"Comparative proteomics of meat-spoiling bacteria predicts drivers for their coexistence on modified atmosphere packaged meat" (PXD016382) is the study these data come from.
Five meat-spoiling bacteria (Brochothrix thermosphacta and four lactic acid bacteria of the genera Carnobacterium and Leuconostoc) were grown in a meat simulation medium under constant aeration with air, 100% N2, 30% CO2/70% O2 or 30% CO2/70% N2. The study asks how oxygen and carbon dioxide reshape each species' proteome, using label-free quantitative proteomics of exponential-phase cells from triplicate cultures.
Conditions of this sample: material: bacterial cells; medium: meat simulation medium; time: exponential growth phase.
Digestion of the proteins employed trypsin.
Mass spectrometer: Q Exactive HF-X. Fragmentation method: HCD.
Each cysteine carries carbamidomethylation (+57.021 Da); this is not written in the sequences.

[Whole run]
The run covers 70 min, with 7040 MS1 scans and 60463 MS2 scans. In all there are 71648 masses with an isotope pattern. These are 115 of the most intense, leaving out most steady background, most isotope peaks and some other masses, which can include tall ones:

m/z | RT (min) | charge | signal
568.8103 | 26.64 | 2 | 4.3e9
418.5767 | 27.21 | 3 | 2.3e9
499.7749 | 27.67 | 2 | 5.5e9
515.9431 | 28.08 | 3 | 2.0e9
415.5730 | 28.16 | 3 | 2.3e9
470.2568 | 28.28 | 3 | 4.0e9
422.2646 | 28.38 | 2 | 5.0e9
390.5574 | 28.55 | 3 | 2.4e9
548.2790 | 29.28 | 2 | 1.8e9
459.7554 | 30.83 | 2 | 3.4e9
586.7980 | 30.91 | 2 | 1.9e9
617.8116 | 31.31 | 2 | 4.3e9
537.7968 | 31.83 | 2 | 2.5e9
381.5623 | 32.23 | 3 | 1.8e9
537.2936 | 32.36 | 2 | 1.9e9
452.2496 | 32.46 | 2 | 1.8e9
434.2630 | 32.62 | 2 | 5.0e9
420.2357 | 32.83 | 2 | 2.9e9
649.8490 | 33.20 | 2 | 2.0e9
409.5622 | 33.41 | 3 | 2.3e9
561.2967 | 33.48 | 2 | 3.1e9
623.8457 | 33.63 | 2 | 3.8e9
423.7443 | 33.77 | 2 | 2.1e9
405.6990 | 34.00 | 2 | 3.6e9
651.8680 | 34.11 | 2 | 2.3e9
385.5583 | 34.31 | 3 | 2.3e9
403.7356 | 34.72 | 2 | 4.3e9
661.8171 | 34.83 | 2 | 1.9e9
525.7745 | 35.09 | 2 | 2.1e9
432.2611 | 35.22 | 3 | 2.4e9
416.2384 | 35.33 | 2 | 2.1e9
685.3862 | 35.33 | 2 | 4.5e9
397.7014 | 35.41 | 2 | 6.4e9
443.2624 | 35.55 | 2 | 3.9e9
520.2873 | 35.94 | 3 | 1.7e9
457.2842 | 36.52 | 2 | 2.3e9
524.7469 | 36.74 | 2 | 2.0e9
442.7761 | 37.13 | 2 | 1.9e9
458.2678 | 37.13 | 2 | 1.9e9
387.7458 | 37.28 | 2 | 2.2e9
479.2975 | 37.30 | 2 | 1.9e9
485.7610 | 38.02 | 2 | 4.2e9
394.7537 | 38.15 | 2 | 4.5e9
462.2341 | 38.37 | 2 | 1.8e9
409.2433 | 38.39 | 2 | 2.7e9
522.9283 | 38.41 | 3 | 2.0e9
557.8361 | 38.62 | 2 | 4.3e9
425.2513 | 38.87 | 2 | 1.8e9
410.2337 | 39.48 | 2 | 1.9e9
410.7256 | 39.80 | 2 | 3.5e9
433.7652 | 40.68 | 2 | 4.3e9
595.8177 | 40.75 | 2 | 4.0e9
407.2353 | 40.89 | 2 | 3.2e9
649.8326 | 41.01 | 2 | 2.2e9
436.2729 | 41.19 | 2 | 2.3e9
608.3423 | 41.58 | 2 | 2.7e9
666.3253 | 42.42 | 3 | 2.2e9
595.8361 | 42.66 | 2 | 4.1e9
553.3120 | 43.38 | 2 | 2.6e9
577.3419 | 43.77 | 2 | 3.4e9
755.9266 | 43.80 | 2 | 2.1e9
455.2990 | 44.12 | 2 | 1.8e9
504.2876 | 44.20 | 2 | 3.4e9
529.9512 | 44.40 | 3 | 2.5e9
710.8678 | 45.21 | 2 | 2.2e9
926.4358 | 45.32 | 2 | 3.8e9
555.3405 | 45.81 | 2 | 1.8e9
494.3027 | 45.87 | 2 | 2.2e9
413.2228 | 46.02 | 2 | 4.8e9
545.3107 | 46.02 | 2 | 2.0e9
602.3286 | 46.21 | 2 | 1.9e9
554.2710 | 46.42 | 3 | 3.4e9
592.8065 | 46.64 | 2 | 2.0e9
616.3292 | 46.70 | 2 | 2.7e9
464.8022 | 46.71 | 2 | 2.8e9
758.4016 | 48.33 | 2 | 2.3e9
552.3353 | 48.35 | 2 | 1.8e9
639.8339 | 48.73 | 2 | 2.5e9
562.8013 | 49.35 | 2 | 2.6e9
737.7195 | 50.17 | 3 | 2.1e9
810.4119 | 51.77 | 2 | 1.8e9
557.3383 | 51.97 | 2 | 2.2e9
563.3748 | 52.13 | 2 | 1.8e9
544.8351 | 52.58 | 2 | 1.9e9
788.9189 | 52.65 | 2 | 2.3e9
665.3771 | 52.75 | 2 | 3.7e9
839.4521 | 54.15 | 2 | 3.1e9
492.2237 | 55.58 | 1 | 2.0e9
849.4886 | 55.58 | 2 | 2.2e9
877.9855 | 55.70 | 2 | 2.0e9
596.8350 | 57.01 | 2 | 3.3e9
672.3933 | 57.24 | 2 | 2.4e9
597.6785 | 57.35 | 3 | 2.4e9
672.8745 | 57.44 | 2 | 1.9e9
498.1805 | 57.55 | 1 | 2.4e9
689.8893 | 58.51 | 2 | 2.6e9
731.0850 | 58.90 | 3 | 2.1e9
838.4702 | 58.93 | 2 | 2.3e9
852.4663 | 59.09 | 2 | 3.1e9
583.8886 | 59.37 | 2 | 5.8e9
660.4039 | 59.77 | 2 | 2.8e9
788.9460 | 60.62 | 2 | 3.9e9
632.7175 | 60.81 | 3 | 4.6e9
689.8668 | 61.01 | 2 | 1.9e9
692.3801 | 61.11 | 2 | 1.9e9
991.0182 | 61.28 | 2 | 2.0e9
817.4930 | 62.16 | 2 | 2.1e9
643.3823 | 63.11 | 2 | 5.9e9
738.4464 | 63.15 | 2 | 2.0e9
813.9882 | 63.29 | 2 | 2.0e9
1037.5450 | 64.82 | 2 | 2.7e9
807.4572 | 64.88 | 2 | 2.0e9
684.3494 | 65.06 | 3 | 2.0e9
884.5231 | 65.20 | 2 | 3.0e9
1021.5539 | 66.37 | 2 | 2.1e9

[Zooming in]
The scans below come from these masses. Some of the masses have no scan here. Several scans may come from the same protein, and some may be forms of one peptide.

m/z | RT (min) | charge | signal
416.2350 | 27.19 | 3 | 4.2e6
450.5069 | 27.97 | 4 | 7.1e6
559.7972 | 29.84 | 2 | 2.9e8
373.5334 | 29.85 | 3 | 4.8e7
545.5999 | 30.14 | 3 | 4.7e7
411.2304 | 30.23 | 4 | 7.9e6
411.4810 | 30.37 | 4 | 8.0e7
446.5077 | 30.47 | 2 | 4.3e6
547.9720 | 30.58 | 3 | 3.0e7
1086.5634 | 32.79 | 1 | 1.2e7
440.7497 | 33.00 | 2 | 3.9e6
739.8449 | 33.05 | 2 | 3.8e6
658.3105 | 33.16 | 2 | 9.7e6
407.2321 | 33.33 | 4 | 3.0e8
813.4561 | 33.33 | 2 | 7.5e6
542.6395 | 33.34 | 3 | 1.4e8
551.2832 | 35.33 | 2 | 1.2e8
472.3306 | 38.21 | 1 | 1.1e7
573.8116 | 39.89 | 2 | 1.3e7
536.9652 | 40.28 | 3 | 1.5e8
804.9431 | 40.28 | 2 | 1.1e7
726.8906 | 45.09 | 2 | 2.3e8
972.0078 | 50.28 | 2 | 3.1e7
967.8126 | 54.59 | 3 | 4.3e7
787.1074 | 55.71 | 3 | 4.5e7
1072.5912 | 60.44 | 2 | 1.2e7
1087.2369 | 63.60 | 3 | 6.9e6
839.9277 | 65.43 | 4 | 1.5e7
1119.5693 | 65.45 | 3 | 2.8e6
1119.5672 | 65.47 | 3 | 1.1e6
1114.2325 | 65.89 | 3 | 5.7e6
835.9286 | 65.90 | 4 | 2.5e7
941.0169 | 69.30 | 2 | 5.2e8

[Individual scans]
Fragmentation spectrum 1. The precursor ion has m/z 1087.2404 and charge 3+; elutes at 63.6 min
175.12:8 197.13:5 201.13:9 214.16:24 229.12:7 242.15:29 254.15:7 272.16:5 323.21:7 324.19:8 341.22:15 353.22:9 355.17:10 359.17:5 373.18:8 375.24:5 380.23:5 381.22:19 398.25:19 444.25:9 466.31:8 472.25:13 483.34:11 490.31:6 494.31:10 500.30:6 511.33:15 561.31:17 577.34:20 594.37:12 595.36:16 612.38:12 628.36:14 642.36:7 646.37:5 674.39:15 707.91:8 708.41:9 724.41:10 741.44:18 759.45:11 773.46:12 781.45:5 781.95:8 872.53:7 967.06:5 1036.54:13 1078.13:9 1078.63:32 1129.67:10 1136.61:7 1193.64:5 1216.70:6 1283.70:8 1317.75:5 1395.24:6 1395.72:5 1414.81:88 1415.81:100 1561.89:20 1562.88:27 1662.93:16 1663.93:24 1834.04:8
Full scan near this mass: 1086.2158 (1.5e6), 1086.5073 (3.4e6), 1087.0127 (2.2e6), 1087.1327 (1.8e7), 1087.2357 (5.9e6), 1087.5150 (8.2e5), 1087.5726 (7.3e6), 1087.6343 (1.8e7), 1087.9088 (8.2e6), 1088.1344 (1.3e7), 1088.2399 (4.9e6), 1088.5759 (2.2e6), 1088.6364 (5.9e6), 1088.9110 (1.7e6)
Likeliest peptide: DLSGVSSTQISLPFITAGSN(deam)GPM(ox)HLEITLTR
Certainty: uncertain
Matched peaks:
175.12  y1
201.13  a2
229.12  b2
355.17  b4-H2O
373.18  b4
444.25  a5
472.25  b5
490.31  y4
642.36  y11++
1036.54  y19++
1136.61  y21++
1283.70  y11

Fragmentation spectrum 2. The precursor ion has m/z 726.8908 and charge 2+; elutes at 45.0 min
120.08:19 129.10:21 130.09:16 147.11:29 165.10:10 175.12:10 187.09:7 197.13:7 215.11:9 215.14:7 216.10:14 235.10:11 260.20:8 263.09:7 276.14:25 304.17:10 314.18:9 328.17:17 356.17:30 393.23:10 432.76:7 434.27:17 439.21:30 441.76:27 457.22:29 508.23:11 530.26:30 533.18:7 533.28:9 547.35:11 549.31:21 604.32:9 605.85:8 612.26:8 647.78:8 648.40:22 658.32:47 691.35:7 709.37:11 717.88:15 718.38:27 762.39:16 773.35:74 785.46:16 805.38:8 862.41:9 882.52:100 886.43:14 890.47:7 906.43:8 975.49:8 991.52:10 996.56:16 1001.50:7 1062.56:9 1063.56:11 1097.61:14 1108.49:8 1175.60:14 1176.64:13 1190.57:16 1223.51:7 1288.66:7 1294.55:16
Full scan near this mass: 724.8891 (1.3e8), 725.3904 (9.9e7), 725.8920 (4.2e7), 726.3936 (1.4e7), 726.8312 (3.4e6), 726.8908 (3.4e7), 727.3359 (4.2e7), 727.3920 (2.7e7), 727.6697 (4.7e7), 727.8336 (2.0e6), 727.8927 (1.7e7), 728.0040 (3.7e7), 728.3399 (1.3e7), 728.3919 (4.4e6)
Likeliest peptide: (pyro)-QMITNPHTISSIK
Certainty: secure
Matched peaks:
129.10  y1-H2O
130.09  y1-NH3
147.11  y1
197.13  internal IT-H2O
215.14  internal IT
216.10  internal TN
260.20  y2
328.17  a3
356.17  b3
393.23  y7++
432.76  y8-H2O++
434.27  y4
439.21  b4-H2O
441.76  y8++
457.22  b4
547.35  y5
549.31  y10++
605.85  y11++
648.40  y6
717.88  parent-H2O++
785.46  y7
805.38  b7
882.52  y8
906.43  b8
996.56  y9
1001.50  b9-H2O
1097.61  y10
1288.66  b12-H2O
Likely interfering peptide: DVVYIEAEESAAR (2+), giving y1 175.12, b2 215.11, b3 314.18, y5 533.28, y8 862.41, y9 975.49

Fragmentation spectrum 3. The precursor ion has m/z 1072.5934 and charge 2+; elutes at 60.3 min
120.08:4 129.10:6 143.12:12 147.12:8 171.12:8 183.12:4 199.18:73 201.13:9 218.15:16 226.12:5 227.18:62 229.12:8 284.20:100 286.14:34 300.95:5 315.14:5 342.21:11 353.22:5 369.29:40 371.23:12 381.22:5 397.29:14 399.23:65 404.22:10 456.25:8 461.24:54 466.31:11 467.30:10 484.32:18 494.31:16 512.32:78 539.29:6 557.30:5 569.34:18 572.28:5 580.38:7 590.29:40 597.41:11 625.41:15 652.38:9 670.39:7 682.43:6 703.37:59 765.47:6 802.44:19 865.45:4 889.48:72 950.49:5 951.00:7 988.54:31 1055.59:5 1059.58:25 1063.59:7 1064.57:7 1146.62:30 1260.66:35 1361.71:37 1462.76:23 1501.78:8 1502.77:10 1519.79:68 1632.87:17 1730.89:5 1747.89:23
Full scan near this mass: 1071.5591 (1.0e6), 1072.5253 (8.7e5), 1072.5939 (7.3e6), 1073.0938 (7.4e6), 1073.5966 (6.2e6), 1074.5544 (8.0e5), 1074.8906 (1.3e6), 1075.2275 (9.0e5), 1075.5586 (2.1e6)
Likeliest peptide: IIGIDLGTTNSAVSVLEGGEAK
Certainty: secure
Matched peaks:
129.10  y1-H2O
143.12  internal IG-CO
147.12  y1
171.12  internal IG
199.18  a2
201.13  y2-NH3
218.15  y2
227.18  b2
229.12  internal ID
284.20  b3
286.14  internal GID
315.14  internal GGEA
342.21  internal IDL
369.29  a4
397.29  b4
399.23  internal IGID
404.22  y4
461.24  y5
484.32  a5
494.31  b5-H2O
512.32  b5
572.28  y6-H2O
590.29  y6
597.41  a6
625.41  b6
682.43  b7
703.37  y7
765.47  b8-H2O
802.44  y8
865.45  y18-H2O++
889.48  y9
950.49  y20-H2O++
951.00  y20-NH3++
988.54  y10
1059.58  y11
1063.59  parent-H2O++
1146.62  y12
1260.66  y13
1361.71  y14
1462.76  y15
1501.78  y16-H2O
1502.77  y16-H2O isotope
1519.79  y16
1632.87  y17
1747.89  y18

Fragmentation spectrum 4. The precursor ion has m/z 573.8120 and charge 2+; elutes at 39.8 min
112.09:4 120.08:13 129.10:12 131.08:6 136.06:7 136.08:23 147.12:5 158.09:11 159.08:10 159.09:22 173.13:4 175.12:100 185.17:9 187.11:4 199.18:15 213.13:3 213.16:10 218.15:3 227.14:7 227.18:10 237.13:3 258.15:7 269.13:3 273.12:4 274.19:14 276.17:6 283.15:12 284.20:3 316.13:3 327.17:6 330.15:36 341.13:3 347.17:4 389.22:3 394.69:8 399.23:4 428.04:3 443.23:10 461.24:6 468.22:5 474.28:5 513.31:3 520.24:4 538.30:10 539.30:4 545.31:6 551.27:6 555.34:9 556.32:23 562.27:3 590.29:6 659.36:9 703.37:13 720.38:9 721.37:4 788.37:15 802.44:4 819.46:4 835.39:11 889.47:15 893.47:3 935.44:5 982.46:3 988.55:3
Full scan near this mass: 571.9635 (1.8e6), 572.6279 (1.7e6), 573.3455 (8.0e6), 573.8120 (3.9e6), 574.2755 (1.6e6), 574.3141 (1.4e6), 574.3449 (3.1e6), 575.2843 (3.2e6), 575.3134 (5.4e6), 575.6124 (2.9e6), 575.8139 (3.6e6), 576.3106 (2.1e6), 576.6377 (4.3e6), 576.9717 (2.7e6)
Relative to scan 3, the neutral mass is about 997.56 Da lighter. Shared peaks include scan 3's y1, y2, y5, y6, y7, y8, y9 and y10.
Likeliest peptide: SAVSVLEGGEAK
Certainty: secure
Matched peaks:
129.10  y1-H2O
131.08  a2
147.12  y1
159.08  b2
218.15  y2
258.15  b3
327.17  b4-H2O
443.23  y5-H2O
461.24  y5
590.29  y6
703.37  y7
802.44  y8
889.47  y9
988.55  y10

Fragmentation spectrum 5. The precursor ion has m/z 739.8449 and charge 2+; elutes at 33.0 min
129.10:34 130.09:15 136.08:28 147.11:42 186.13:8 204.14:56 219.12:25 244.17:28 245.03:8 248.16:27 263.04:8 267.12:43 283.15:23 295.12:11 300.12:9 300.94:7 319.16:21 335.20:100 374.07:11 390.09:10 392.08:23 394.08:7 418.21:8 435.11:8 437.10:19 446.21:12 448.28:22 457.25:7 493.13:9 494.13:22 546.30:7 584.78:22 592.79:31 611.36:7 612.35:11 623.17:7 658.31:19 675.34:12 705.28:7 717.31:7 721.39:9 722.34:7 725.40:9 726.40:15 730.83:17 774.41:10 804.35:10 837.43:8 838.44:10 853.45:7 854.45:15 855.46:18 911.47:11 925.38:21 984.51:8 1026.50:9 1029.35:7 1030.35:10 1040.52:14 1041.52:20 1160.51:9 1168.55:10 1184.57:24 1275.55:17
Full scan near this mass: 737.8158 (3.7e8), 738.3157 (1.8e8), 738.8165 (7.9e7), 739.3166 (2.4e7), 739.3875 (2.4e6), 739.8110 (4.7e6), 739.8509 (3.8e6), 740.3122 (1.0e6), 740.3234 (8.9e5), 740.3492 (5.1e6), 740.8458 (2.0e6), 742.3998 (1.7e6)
Likeliest peptide: YMGTDHVENIDGK
Certainty: secure
Matched peaks:
129.10  y1-H2O
130.09  y1-NH3
136.08  imm. Y
147.11  y1
186.13  y2-H2O
204.14  y2
267.12  a2
295.12  b2
319.16  y3
546.30  y5
592.79  y11++
658.31  y12++
675.34  y6
705.28  b6
730.83  parent-H2O++
774.41  y7
804.35  b7
911.47  y8
1026.50  y9
1160.51  b10
1184.57  y11
1275.55  b11

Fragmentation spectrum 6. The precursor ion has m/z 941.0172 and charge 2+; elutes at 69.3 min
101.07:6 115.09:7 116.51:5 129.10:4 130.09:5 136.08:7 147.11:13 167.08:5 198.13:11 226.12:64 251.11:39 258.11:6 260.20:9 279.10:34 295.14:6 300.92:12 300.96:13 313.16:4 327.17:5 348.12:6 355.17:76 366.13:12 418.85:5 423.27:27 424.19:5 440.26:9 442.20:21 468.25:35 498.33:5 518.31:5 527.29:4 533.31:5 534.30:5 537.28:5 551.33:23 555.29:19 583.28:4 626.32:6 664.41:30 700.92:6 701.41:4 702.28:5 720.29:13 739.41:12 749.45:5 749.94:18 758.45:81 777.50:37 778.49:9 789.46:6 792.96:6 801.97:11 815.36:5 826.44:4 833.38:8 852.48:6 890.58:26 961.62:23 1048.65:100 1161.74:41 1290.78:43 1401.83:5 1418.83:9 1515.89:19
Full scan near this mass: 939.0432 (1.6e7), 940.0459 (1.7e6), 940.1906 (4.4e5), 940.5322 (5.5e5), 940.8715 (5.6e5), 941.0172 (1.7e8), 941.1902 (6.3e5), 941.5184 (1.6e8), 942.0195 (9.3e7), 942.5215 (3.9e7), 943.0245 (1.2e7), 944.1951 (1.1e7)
Likeliest peptide: DYSPQEISAIILQYLK
Certainty: secure
Matched peaks:
101.07  imm. Q
129.10  y1-H2O
130.09  y1-NH3
136.08  imm. Y
147.11  y1
198.13  internal PQ-CO
226.12  internal PQ
251.11  a2
258.11  internal QE
260.20  y2
279.10  b2
295.14  internal SPQ-H2O
313.16  internal SPQ
348.12  b3-H2O
355.17  internal PQE
366.13  b3
423.27  y3
442.20  internal SPQE
468.25  internal PQEI
518.31  internal ILQY
533.31  y4-H2O
534.30  y4-NH3
551.33  y4
555.29  internal PQEIS
626.32  internal PQEISA
664.41  y5
700.92  y12-H2O++
701.41  y12-NH3++
702.28  b6-H2O
720.29  b6
749.45  y13-H2O++
749.94  y13-NH3++
758.45  y13++
777.50  y6
792.96  y14-H2O++
801.97  y14++
815.36  b7-H2O
833.38  b7
890.58  y7
961.62  y8
1048.65  y9
1161.74  y10
1290.78  y11
1401.83  y12-NH3
1515.89  y13

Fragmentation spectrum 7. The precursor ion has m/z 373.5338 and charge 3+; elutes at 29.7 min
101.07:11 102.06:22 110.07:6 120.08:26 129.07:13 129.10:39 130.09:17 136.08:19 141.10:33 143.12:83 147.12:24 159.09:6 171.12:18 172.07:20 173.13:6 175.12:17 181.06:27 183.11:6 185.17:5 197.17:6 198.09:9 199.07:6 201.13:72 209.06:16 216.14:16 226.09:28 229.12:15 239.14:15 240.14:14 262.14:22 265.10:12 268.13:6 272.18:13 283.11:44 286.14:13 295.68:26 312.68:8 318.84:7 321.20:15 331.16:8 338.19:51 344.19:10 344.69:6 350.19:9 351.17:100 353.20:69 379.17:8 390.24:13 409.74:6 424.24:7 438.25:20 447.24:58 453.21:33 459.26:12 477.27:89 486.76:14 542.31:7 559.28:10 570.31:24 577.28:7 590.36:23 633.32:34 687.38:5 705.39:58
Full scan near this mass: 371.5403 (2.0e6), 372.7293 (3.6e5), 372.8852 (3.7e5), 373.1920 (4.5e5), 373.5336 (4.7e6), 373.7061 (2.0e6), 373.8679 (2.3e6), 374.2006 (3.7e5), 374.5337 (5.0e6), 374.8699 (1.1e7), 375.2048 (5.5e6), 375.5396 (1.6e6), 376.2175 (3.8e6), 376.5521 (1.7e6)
Likeliest peptide: ENGIDLSKDK
Certainty: secure
Matched peaks:
102.06  a1
129.10  y1-H2O
130.09  y1-NH3
147.12  y1
226.09  b2-H2O
239.14  y4++
262.14  y2
283.11  b3-H2O
286.14  internal GID
295.68  y5++
331.16  internal SKD
344.19  y6-H2O++
344.69  y6-NH3++
353.20  y6++
390.24  y3
409.74  y7++
438.25  y8++
459.26  y4-H2O
477.27  y4
486.76  y9-NH3++
590.36  y5
687.38  y6-H2O
705.39  y6

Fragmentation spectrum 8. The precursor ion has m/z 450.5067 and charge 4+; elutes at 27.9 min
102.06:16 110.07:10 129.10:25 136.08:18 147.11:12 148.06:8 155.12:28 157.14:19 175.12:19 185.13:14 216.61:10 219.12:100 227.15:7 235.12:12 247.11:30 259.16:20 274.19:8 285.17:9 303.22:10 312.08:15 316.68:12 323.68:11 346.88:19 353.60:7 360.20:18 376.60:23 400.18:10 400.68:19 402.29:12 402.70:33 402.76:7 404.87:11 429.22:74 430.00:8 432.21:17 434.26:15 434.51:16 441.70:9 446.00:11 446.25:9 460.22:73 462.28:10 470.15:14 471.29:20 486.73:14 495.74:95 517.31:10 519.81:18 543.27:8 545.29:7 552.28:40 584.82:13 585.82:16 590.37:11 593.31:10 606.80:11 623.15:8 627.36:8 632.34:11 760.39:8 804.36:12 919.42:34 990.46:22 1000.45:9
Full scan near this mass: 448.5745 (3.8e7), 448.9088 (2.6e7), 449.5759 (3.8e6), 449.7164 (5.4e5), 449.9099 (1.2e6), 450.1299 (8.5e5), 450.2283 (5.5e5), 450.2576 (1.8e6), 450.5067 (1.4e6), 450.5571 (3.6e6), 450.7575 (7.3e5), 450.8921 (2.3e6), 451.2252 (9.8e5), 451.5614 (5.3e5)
Likeliest peptide: RQM(ox)ITNPHTISSIKR via the M+1 peak
Certainty: secure
Matched peaks:
110.07  imm. H
175.12  y1
216.61  b3++
285.17  b2
303.22  y2
323.68  b5++
346.88  y9+++
402.76  y7++
429.22  b7++
432.21  b3
434.26  parent-CH4SO++++
434.51  parent-CH4SO++++ isotope
446.00  parent-NH3++++
446.25  parent-NH3++++ isotope
462.28  y8-H2O++
471.29  y8++
519.81  y9++
545.29  b4
590.37  y5
627.36  y11++
760.39  b6

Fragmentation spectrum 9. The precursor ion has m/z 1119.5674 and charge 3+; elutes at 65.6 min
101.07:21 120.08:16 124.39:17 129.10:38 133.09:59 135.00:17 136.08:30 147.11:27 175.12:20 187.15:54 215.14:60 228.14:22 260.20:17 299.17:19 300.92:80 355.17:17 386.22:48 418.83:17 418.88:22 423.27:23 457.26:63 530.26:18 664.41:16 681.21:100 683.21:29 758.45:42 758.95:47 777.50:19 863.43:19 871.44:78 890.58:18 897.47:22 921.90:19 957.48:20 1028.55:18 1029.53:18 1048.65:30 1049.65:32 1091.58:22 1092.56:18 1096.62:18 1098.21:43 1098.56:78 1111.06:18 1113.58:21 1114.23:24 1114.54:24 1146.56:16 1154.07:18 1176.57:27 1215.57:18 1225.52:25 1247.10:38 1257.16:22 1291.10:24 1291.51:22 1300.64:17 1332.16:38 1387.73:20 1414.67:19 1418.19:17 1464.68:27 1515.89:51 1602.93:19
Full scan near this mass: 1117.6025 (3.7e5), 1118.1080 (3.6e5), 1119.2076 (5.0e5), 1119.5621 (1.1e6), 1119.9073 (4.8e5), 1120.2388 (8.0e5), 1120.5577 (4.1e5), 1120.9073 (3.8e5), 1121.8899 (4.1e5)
Relative to scan 6, the neutral mass is about 1475.66 Da heavier. The peaks in common include that scan's y2, y3, y5, y6, y7, y9, y13 and y13++.
Likeliest peptide: YM(ox)GTDHVENIDGKDYSPQEISAIILQYLK
Certainty: probable
Matched peaks:
101.07  imm. Q
129.10  y1-H2O
136.08  imm. Y
147.11  y1
260.20  y2
423.27  y3
664.41  y5
758.45  y13++
758.95  y13++ isotope
777.50  y6
890.58  y7
1048.65  y9
1049.65  y9 isotope
1515.89  y13
1602.93  y14

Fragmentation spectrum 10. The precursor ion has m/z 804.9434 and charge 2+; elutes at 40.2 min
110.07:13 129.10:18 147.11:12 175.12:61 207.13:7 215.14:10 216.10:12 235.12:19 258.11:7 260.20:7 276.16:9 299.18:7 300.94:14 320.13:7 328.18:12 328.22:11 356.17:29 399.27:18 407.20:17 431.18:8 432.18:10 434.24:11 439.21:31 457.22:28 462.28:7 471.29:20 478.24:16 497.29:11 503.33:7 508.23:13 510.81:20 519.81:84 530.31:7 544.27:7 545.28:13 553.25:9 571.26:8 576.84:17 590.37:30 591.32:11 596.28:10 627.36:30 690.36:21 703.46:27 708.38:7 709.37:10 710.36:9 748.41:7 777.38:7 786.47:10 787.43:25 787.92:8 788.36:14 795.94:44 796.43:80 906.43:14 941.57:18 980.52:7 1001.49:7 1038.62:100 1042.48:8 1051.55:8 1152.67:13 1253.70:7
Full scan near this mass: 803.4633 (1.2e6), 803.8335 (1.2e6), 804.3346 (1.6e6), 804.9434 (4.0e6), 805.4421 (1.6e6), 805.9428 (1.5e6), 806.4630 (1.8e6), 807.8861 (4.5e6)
Compared with scan 2, the neutral mass is about 156.11 Da heavier. Shared peaks include that scan's b3, b4 and b8. Shifted by that mass, divided by the ion's charge: that scan's y4 to 590.37 (y5 here), y5 to 703.46 (y6 here), y7 to 941.57 (y8 here), y7++ to 471.29 (y8++ here), y8 to 1038.62 (y9 here).
Likeliest peptide: (pyro)-QMITNPHTISSIKR
Certainty: secure
Matched peaks:
110.07  imm. H
175.12  y1
207.13  internal PH-CO
215.14  internal IT
216.10  internal TN
235.12  internal PH
328.18  a3
356.17  b3
439.21  b4-H2O
457.22  b4
462.28  y8-H2O++
471.29  y8++
503.33  y4
510.81  y9-H2O++
519.81  y9++
553.25  b5-H2O
571.26  b5
576.84  y10++
590.37  y5
627.36  y11++
703.46  y6
709.37  b13-NH3++
788.36  b7-NH3
795.94  parent-H2O++
796.43  parent-NH3++
906.43  b8
941.57  y8
1001.49  b9-H2O
1038.62  y9
1152.67  y10

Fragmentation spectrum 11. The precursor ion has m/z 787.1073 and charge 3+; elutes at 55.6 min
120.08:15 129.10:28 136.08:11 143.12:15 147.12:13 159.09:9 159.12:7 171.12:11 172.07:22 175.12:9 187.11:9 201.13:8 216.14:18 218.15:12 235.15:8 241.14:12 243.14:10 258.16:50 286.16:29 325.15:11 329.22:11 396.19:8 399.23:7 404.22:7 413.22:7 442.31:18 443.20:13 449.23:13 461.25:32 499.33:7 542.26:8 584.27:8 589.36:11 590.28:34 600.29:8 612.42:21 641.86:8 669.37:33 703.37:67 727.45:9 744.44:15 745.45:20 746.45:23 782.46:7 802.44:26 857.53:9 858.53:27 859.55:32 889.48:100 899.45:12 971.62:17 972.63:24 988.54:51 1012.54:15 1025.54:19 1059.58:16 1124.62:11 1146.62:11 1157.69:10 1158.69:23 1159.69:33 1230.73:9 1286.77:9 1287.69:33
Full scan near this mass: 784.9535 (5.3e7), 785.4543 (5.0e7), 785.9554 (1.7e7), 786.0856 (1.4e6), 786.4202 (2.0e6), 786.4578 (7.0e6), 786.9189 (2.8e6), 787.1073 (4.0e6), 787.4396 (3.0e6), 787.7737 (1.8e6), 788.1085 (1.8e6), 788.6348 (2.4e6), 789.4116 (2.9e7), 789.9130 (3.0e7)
Compared with scan 3, this peptide measures about 215.13 Da heavier. Shared peaks include that scan's y5, y6, y7, y8, y9, y10, y11 and y12. Moved by the same mass: scan 3's b2 to 442.31 (b4 here), b3 to 499.33 (b5 here), b4 to 612.42 (b6 here), b5 to 727.45 (b7 here).
Likeliest peptide: SKIIGIDLGTTNSAVSVLEGGEAK
Certainty: secure
Matched peaks:
129.10  y1-H2O
147.12  y1
201.13  y2-NH3
216.14  b2
218.15  y2
329.22  b3
404.22  y4
442.31  b4
461.25  y5
499.33  b5
590.28  y6
612.42  b6
641.86  b13-H2O++
703.37  y7
727.45  b7
802.44  y8
889.48  y9
988.54  y10
1059.58  y11
1146.62  y12

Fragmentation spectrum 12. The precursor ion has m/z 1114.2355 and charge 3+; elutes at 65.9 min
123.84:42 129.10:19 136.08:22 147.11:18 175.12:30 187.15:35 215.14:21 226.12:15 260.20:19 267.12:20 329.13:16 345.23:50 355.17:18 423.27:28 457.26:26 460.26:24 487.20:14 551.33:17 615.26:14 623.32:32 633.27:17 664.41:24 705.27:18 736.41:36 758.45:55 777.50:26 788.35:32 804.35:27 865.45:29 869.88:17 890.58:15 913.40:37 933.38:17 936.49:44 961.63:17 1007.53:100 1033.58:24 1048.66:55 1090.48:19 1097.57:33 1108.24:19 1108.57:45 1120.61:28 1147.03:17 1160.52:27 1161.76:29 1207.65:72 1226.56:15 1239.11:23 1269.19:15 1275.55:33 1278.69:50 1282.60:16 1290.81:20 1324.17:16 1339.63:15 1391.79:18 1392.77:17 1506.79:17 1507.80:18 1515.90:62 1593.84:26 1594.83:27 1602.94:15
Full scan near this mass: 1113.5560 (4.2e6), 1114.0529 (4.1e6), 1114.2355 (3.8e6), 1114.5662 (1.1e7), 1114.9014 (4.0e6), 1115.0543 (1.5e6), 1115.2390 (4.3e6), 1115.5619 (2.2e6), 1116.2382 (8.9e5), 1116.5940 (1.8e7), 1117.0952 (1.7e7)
Relative to scan 9, this peptide measures about 16.00 Da lighter. Shared peaks include that scan's y3, y5, y6, y7, y9, y13, y13++ and y14.
Likeliest peptide: YMGTDHVENIDGKDYSPQEISAIILQYLK
Certainty: secure
Matched peaks:
129.10  y1-H2O
136.08  imm. Y
147.11  y1
260.20  y2
267.12  a2
355.17  internal PQE
423.27  y3
551.33  y4
664.41  y5
705.27  b6
758.45  y13++
777.50  y6
788.35  b14++
804.35  b7
869.88  b15++
890.58  y7
913.40  b16++
933.38  b8
961.63  y8
1033.58  y18++
1048.66  y9
1090.48  b19++
1108.24  parent-H2O+++
1108.57  parent-NH3+++
1147.03  b20++
1160.52  b10
1269.19  y22++
1275.55  b11
1282.60  b23++
1515.90  y13
1602.94  y14

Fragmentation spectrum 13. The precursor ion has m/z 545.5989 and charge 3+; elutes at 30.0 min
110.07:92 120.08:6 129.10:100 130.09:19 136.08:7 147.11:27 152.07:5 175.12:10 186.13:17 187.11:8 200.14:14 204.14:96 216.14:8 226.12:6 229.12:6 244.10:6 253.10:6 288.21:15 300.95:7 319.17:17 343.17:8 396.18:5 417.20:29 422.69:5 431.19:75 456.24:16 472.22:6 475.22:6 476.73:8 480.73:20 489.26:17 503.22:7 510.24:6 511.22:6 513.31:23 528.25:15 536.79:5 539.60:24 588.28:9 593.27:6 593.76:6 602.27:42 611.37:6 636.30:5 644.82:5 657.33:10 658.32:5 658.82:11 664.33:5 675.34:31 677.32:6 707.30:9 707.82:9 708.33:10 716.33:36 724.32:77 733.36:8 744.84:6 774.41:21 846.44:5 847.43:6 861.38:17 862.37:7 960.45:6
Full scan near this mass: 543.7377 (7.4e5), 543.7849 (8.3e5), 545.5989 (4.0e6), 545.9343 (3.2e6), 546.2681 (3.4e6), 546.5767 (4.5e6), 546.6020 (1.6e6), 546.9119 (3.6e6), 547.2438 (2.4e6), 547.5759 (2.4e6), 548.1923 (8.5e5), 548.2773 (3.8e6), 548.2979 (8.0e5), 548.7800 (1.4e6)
Against scan 5, this peptide measures about 156.10 Da heavier. The peaks in common include that scan's y1, y2, y3, y6 and y7. Shifted by that mass: scan 5's b6 to 861.38 (b7 here), b7 to 960.45 (b8 here).
Likeliest peptide: RYMGTDHVENIDGK
Certainty: secure
Matched peaks:
110.07  imm. H
129.10  y1-H2O
130.09  y1-NH3
136.08  imm. Y
147.11  y1
186.13  y2-H2O
187.11  y2-NH3
204.14  y2
229.12  internal VE
244.10  internal EN
253.10  internal DH
319.17  y3
343.17  internal VEN
431.19  b7++
456.24  y8++
480.73  b8++
539.60  parent-H2O+++
593.27  b10-H2O++
593.76  b10-NH3++
602.27  b10++
657.33  y6-H2O
658.82  b11++
675.34  y6
707.30  b6-NH3
707.82  b12-NH3++
716.33  b12++
724.32  b6
744.84  b13++
774.41  y7
861.38  b7
960.45  b8

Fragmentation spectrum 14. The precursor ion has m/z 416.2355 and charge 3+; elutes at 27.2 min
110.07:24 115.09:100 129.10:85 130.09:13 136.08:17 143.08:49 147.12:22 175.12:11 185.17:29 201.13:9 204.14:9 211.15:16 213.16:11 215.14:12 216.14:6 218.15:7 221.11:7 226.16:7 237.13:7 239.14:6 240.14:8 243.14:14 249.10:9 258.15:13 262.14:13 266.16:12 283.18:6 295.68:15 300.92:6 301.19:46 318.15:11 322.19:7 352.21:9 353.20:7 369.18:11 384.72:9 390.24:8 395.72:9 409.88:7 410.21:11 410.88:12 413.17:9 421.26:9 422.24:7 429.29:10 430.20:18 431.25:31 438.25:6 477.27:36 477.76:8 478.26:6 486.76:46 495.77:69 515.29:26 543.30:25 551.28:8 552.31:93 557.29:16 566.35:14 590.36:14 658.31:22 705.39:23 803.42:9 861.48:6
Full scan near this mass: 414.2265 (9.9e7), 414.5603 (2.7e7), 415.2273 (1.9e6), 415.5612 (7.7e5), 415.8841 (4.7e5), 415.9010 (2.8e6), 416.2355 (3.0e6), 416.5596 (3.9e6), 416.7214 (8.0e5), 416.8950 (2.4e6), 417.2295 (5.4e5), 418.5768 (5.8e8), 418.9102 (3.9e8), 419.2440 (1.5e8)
Against scan 7, the neutral mass is about 128.11 Da heavier. Recurring here: scan 7's y3, y4, y4++, y5, y5++, y6, y6++ and y8++.
Likeliest peptide: KENGIDLSKDK
Certainty: probable
Matched peaks:
129.10  y1-H2O
130.09  y1-NH3
147.12  y1
239.14  y4++
240.14  b2-H2O
258.15  b2
262.14  y2
295.68  y5++
353.20  y6++
390.24  y3
438.25  y8++
477.27  y4
486.76  y9-NH3++
551.28  y10-NH3++
590.36  y5
705.39  y6

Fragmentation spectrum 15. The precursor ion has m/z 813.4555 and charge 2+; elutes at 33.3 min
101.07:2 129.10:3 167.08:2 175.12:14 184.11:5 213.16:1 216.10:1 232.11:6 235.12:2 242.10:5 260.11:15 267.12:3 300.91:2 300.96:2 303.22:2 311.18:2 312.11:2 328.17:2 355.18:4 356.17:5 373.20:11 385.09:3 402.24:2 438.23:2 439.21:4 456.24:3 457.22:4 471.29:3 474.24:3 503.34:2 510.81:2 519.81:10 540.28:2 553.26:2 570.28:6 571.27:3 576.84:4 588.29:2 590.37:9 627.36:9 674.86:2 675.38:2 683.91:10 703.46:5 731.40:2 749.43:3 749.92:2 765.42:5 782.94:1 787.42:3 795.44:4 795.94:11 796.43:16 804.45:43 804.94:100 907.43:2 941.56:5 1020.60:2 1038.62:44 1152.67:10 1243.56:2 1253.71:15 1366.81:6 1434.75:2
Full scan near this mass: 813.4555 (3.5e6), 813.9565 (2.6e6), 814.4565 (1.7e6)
Against scan 10, this peptide measures about 17.02 Da heavier. The peaks in common include that scan's y5, y6, y8, y9, y9++, y10, y10++ and y11++. Shifted by that mass: scan 10's b3 to 373.20, b4 to 474.24, b5 to 588.29.
Likeliest peptide: QMITNPHTISSIKR
Certainty: secure
Matched peaks:
101.07  a1
175.12  y1
216.10  internal TN
232.11  a2
235.12  internal PH
242.10  b2-H2O
260.11  b2
303.22  y2
355.18  b3-H2O
356.17  b3-NH3
373.20  b3
456.24  b4-H2O
457.22  b4-NH3
474.24  b4
503.34  y4
510.81  y9-H2O++
519.81  y9++
570.28  b5-H2O
576.84  y10++
588.29  b5
590.37  y5
627.36  y11++
675.38  y12-NH3++
683.91  y12++
703.46  y6
749.43  y13++
804.45  parent-H2O++
804.94  parent-NH3++
941.56  y8
1020.60  y9-H2O
1038.62  y9
1152.67  y10
1253.71  y11
1366.81  y12

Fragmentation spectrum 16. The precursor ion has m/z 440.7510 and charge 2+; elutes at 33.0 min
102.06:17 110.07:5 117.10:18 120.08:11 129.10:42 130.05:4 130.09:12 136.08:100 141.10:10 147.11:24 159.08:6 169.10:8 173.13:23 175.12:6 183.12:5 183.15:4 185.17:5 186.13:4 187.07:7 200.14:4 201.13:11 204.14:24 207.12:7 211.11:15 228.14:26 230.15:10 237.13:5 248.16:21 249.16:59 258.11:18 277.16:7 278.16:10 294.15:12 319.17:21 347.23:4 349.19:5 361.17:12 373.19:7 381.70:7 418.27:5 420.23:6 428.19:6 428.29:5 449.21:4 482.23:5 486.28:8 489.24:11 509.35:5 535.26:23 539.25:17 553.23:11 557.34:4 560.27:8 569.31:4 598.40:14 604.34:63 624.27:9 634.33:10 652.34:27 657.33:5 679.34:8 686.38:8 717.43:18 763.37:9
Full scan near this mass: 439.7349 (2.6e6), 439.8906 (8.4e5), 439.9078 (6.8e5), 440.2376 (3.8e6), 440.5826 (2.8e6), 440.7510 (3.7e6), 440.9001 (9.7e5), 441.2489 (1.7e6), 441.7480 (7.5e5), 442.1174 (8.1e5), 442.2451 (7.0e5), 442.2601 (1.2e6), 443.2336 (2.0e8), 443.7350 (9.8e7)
Likeliest peptide: YLGEAVTK
Certainty: secure
Matched peaks:
102.06  imm. E
129.10  y1-H2O
130.09  y1-NH3
136.08  imm. Y
147.11  y1
201.13  y4-NH3++
230.15  y2-H2O
248.16  y2
249.16  a2
258.11  internal GEA
277.16  b2
347.23  y3
418.27  y4
604.34  y6
717.43  y7

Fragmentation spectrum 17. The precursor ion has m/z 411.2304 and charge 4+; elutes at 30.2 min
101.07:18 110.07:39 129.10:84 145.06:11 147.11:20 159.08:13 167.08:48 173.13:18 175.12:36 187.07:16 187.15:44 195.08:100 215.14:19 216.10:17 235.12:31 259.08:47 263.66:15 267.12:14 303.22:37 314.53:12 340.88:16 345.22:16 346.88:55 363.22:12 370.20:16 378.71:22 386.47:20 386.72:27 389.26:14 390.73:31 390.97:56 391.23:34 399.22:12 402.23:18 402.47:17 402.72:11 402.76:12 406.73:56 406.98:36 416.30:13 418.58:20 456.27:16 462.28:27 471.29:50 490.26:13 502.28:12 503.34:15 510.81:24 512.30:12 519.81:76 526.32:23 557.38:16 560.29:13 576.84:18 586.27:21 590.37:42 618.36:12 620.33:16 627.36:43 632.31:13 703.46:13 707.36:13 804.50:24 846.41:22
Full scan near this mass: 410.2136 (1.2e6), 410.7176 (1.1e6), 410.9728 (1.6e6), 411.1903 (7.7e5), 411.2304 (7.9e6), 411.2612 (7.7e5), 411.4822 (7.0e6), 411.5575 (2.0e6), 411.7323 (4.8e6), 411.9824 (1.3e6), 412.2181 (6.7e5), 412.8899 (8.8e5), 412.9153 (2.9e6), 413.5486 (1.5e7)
Compared with scan 15, this peptide measures about 16.00 Da heavier. Recurring here: scan 15's y1, y2, y4, y5, y6, y9++, y10++ and y11++.
Likeliest peptide: QM(ox)ITNPHTISSIKR
Certainty: secure
Matched peaks:
101.07  a1
110.07  imm. H
175.12  y1
187.15  internal IT-CO
215.14  internal IT
216.10  internal TN
235.12  internal PH
259.08  b2-NH3
303.22  y2
314.53  y8+++
346.88  y9+++
402.76  y7++
406.73  parent-H2O++++
406.98  parent-NH3++++
416.30  y3
418.58  y11+++
456.27  y12+++
462.28  y8-H2O++
471.29  y8++
503.34  y4
510.81  y9-H2O++
519.81  y9++
576.84  y10++
586.27  b5-H2O
590.37  y5
618.36  y11-H2O++
627.36  y11++
703.46  y6
804.50  y7

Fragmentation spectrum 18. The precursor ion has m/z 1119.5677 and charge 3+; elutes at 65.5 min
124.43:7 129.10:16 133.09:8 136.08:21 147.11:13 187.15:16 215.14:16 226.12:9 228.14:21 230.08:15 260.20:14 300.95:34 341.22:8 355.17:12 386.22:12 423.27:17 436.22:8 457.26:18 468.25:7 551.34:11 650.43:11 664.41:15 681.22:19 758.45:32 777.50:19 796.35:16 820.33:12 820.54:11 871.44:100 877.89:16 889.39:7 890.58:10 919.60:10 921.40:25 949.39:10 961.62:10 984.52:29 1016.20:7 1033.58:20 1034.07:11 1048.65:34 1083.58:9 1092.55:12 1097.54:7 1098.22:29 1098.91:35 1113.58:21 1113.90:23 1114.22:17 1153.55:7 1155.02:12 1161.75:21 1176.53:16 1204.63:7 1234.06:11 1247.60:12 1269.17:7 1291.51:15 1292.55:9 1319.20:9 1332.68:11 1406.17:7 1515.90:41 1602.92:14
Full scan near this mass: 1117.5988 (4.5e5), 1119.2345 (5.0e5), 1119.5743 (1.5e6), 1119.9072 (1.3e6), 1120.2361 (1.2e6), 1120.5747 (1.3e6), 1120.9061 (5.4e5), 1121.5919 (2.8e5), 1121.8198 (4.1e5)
The same precursor as scan 9 and at about the same time. The peaks in common include scan 9's y3, y5, y6, y7, y9, y13, y13++ and y14.
Likeliest peptide: YM(ox)GTDHVENIDGKDYSPQEISAIILQYLK
Certainty: secure
Matched peaks:
129.10  y1-H2O
136.08  imm. Y
147.11  y1
260.20  y2
355.17  internal PQE
423.27  y3
468.25  internal PQEI
664.41  y5
758.45  y13++
777.50  y6
796.35  b14++
820.33  b7
877.89  b15++
890.58  y7
921.40  b16++
949.39  b8
961.62  y8
1016.20  y27+++
1033.58  y18++
1048.65  y9
1113.90  parent-NH3+++
1155.02  b20++
1161.75  y10
1176.53  b10
1204.63  y21++
1234.06  b22++
1269.17  y22++
1515.90  y13
1602.92  y14

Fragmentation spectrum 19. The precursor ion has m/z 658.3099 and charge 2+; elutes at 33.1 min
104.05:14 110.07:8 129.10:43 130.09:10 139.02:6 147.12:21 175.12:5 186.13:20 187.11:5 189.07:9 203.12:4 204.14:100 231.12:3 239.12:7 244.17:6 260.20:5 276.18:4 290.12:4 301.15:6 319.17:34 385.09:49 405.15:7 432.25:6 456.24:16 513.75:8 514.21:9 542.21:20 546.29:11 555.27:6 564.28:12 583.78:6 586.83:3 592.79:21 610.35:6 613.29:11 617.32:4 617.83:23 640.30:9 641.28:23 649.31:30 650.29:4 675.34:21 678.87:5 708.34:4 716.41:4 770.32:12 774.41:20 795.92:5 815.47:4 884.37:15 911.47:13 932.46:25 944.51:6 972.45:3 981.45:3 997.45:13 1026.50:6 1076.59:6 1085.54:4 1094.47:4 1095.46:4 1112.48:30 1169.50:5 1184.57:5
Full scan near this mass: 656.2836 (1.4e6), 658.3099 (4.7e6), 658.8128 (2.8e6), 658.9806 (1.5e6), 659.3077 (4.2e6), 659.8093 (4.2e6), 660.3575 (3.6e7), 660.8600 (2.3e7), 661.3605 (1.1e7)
Compared with scan 5, this peptide measures about 163.07 Da lighter. Shared peaks include that scan's y3, y5, y6, y7, y8, y9, y11 and y11++. Moved by the same mass: scan 5's b6 to 542.21 (b5 here), b7 to 641.28 (b6 here), b10 to 997.45 (b9 here), b11 to 1112.48 (b10 here).
Likeliest peptide: MGTDHVENIDGK
Certainty: secure
Matched peaks:
104.05  imm. M
110.07  imm. H
129.10  y1-H2O
130.09  y1-NH3
147.12  y1
186.13  y2-H2O
187.11  y2-NH3
189.07  b2
204.14  y2
290.12  b3
301.15  y3-H2O
319.17  y3
405.15  b4
432.25  y4
456.24  y8++
513.75  y9++
542.21  b5
546.29  y5
555.27  y10-H2O++
564.28  y10++
583.78  y11-H2O++
592.79  y11++
613.29  a6
641.28  b6
649.31  parent-H2O++
675.34  y6
770.32  b7
774.41  y7
884.37  b8
911.47  y8
997.45  b9
1026.50  y9
1094.47  b10-H2O
1095.46  b10-NH3
1112.48  b10
1169.50  b11
1184.57  y11

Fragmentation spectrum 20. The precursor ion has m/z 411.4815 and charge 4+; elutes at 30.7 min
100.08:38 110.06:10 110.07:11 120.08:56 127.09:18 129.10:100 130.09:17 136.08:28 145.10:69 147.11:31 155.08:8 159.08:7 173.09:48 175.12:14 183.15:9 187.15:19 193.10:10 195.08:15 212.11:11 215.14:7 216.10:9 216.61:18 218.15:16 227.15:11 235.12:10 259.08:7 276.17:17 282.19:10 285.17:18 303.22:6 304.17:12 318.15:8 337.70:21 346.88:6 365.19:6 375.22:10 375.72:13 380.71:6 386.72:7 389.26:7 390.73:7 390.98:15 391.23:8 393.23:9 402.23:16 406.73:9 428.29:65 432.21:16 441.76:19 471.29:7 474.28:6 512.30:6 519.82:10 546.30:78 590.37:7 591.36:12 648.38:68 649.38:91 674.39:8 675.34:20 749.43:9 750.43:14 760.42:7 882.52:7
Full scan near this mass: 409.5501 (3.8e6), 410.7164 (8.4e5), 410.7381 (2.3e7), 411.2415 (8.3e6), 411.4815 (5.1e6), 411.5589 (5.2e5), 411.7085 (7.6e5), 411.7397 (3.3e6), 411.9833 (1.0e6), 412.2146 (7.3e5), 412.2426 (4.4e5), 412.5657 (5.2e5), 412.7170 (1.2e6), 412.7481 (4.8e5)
Likeliest peptide: RQM(ox)ITNPHTISSIK via the M+1 peak
Certainty: favoured
Matched peaks:
110.07  imm. H
129.10  y1-H2O
130.09  y1-NH3
147.11  y1
216.61  b3++
285.17  b2
393.23  y7++
406.73  parent-H2O++++
432.21  b3
441.76  y8++
882.52  y8

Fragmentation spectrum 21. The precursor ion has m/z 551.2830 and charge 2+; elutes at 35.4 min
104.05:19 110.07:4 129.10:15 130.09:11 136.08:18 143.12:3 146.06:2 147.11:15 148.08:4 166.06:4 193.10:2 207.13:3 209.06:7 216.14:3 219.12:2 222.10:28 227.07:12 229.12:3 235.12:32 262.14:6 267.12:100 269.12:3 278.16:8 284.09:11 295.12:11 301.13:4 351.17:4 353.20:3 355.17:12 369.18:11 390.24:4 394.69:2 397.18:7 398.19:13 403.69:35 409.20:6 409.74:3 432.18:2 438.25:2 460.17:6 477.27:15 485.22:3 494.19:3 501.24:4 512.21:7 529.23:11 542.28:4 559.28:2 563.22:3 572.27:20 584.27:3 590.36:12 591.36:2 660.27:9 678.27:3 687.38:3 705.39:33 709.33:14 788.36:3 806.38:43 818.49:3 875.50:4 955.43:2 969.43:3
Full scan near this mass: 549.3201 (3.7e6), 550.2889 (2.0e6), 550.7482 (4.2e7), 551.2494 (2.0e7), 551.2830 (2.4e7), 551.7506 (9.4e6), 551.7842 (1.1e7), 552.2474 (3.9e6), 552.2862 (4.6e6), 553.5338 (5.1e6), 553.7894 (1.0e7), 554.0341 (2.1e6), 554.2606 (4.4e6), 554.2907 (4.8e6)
Compared with scan 7, the neutral mass is about 17.03 Da lighter. Recurring here: scan 7's y2, y3, y4, y5, y6, y6++, y7++ and y8++.
Likeliest peptide: EN(-nh3)GIDLSKDK
Certainty: favoured
Matched peaks:
129.10  y1-H2O
130.09  y1-NH3
147.11  y1
209.06  b2-H2O
227.07  b2
262.14  y2
284.09  b3
353.20  y6++
369.18  a4
390.24  y3
397.18  b4
409.74  y7++
438.25  y8++
477.27  y4
494.19  b5-H2O
512.21  b5
542.28  parent-H2O++
590.36  y5
687.38  y6-H2O
705.39  y6
875.50  y8

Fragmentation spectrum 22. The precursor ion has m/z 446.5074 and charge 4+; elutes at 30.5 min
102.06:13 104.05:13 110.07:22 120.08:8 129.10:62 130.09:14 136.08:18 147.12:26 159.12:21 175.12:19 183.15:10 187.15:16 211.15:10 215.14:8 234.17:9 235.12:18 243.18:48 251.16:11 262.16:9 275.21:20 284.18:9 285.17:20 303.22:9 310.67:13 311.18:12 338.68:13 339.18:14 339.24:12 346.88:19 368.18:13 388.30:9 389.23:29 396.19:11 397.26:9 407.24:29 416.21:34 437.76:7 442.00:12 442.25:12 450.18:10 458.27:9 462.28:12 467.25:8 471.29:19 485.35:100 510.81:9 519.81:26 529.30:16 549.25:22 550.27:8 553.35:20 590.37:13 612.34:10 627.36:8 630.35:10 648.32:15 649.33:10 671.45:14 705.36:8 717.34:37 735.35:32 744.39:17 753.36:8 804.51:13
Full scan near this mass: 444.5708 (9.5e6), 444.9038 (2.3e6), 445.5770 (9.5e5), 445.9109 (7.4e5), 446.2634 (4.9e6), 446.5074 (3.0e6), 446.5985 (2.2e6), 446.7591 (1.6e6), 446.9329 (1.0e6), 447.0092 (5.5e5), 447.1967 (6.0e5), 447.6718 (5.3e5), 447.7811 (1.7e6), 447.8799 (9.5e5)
Likeliest peptide: RQMITNPHTISSIKR via the M+1 peak
Certainty: secure
Matched peaks:
104.05  imm. M
110.07  imm. H
175.12  y1
285.17  b2
303.22  y2
346.88  y9+++
416.21  b3
442.00  parent-NH3++++
442.25  parent-NH3++++ isotope
462.28  y8-H2O++
471.29  y8++
510.81  y9-H2O++
519.81  y9++
529.30  b4
590.37  y5
612.34  b5-H2O
627.36  y11++
630.35  b5
744.39  b6
804.51  y7

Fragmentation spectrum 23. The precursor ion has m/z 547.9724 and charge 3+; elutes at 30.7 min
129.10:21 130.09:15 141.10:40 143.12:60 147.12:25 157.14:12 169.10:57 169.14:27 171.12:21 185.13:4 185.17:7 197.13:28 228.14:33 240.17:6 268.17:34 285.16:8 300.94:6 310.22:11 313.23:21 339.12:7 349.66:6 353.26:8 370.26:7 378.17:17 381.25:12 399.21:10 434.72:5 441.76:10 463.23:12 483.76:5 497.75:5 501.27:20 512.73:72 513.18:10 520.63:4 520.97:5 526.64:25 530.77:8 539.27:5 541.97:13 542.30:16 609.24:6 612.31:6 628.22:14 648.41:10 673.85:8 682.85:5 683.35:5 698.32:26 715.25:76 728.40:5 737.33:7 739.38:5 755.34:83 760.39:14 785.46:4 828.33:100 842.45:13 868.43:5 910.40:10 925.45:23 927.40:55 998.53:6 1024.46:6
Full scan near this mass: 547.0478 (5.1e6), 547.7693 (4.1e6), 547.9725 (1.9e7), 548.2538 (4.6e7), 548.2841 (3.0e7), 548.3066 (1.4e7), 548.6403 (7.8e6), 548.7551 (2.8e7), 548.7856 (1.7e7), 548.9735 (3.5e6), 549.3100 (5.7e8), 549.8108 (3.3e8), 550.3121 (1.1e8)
Against scan 2, this peptide measures about 189.13 Da heavier. The peaks in common include that scan's y1, y7 and y8++.
Likeliest peptide: RQM(ox)ITNPHTISSIK
Certainty: probable
Matched peaks:
129.10  y1-H2O
130.09  y1-NH3
147.12  y1
441.76  y8++
497.75  b8++
526.64  parent-CH4SO+++
541.97  parent-H2O+++
542.30  parent-NH3+++
682.85  b12-H2O++
683.35  b12-H2O++ isotope
760.39  b6
785.46  y7

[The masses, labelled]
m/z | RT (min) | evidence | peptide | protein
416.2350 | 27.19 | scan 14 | KENGIDLSKDK | dnaK
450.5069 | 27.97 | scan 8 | RQM(ox)ITNPHTISSIKR via the M+1 peak | dnaK
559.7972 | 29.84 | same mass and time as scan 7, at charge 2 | ENGIDLSKDK | dnaK
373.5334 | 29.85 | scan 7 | ENGIDLSKDK | dnaK
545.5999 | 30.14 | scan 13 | RYMGTDHVENIDGK | dnaK
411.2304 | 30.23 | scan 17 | QM(ox)ITNPHTISSIKR | dnaK
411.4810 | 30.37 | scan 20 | RQM(ox)ITNPHTISSIK via the M+1 peak (uncertain) | dnaK, if the peptide is right
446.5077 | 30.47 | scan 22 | RQMITNPHTISSIKR via the M+1 peak | dnaK
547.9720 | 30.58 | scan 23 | RQM(ox)ITNPHTISSIK | dnaK
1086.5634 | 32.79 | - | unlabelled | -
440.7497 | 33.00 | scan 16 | YLGEAVTK | dnaK
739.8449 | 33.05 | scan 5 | YMGTDHVENIDGK | dnaK
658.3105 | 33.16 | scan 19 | MGTDHVENIDGK | dnaK
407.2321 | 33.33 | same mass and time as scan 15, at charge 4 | QMITNPHTISSIKR | dnaK
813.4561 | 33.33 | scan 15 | QMITNPHTISSIKR | dnaK
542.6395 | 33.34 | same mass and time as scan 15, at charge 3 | QMITNPHTISSIKR | dnaK
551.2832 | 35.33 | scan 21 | EN(-nh3)GIDLSKDK (uncertain) | dnaK, if the peptide is right
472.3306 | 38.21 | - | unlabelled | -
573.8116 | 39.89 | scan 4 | SAVSVLEGGEAK | dnaK
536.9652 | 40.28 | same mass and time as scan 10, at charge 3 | (pyro)-QMITNPHTISSIKR | dnaK
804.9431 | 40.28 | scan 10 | (pyro)-QMITNPHTISSIKR | dnaK
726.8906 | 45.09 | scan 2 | (pyro)-QMITNPHTISSIK | dnaK
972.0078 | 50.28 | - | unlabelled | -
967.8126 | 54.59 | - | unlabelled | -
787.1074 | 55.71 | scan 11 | SKIIGIDLGTTNSAVSVLEGGEAK | dnaK
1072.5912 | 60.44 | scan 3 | IIGIDLGTTNSAVSVLEGGEAK | dnaK
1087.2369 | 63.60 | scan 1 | DLSGVSSTQISLPFITAGSN(deam)GPM(ox)HLEITLTR (only a guess) | dnaK, if the peptide is right
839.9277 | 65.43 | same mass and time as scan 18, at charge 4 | YM(ox)GTDHVENIDGKDYSPQEISAIILQYLK | dnaK
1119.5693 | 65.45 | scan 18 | YM(ox)GTDHVENIDGKDYSPQEISAIILQYLK | dnaK
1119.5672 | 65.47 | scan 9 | YM(ox)GTDHVENIDGKDYSPQEISAIILQYLK | dnaK
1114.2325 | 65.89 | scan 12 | YMGTDHVENIDGKDYSPQEISAIILQYLK | dnaK
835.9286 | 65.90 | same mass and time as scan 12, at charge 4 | YMGTDHVENIDGKDYSPQEISAIILQYLK | dnaK
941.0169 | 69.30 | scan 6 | DYSPQEISAIILQYLK | dnaK

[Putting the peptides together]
- Scans 2, 3, 4, 5, 6, 7, 8, 9, 10, 11, 12, 13, 14, 15, 16, 17, 18, 19, 22 and 23: 15 peptides of Chaperone protein DnaK (dnaK, A0A1D2KP24). These scans cover residues 2-25, 55-98, 104-111 and 216-226 of its 612 residues. Scans 1, 20 and 21 may belong here too.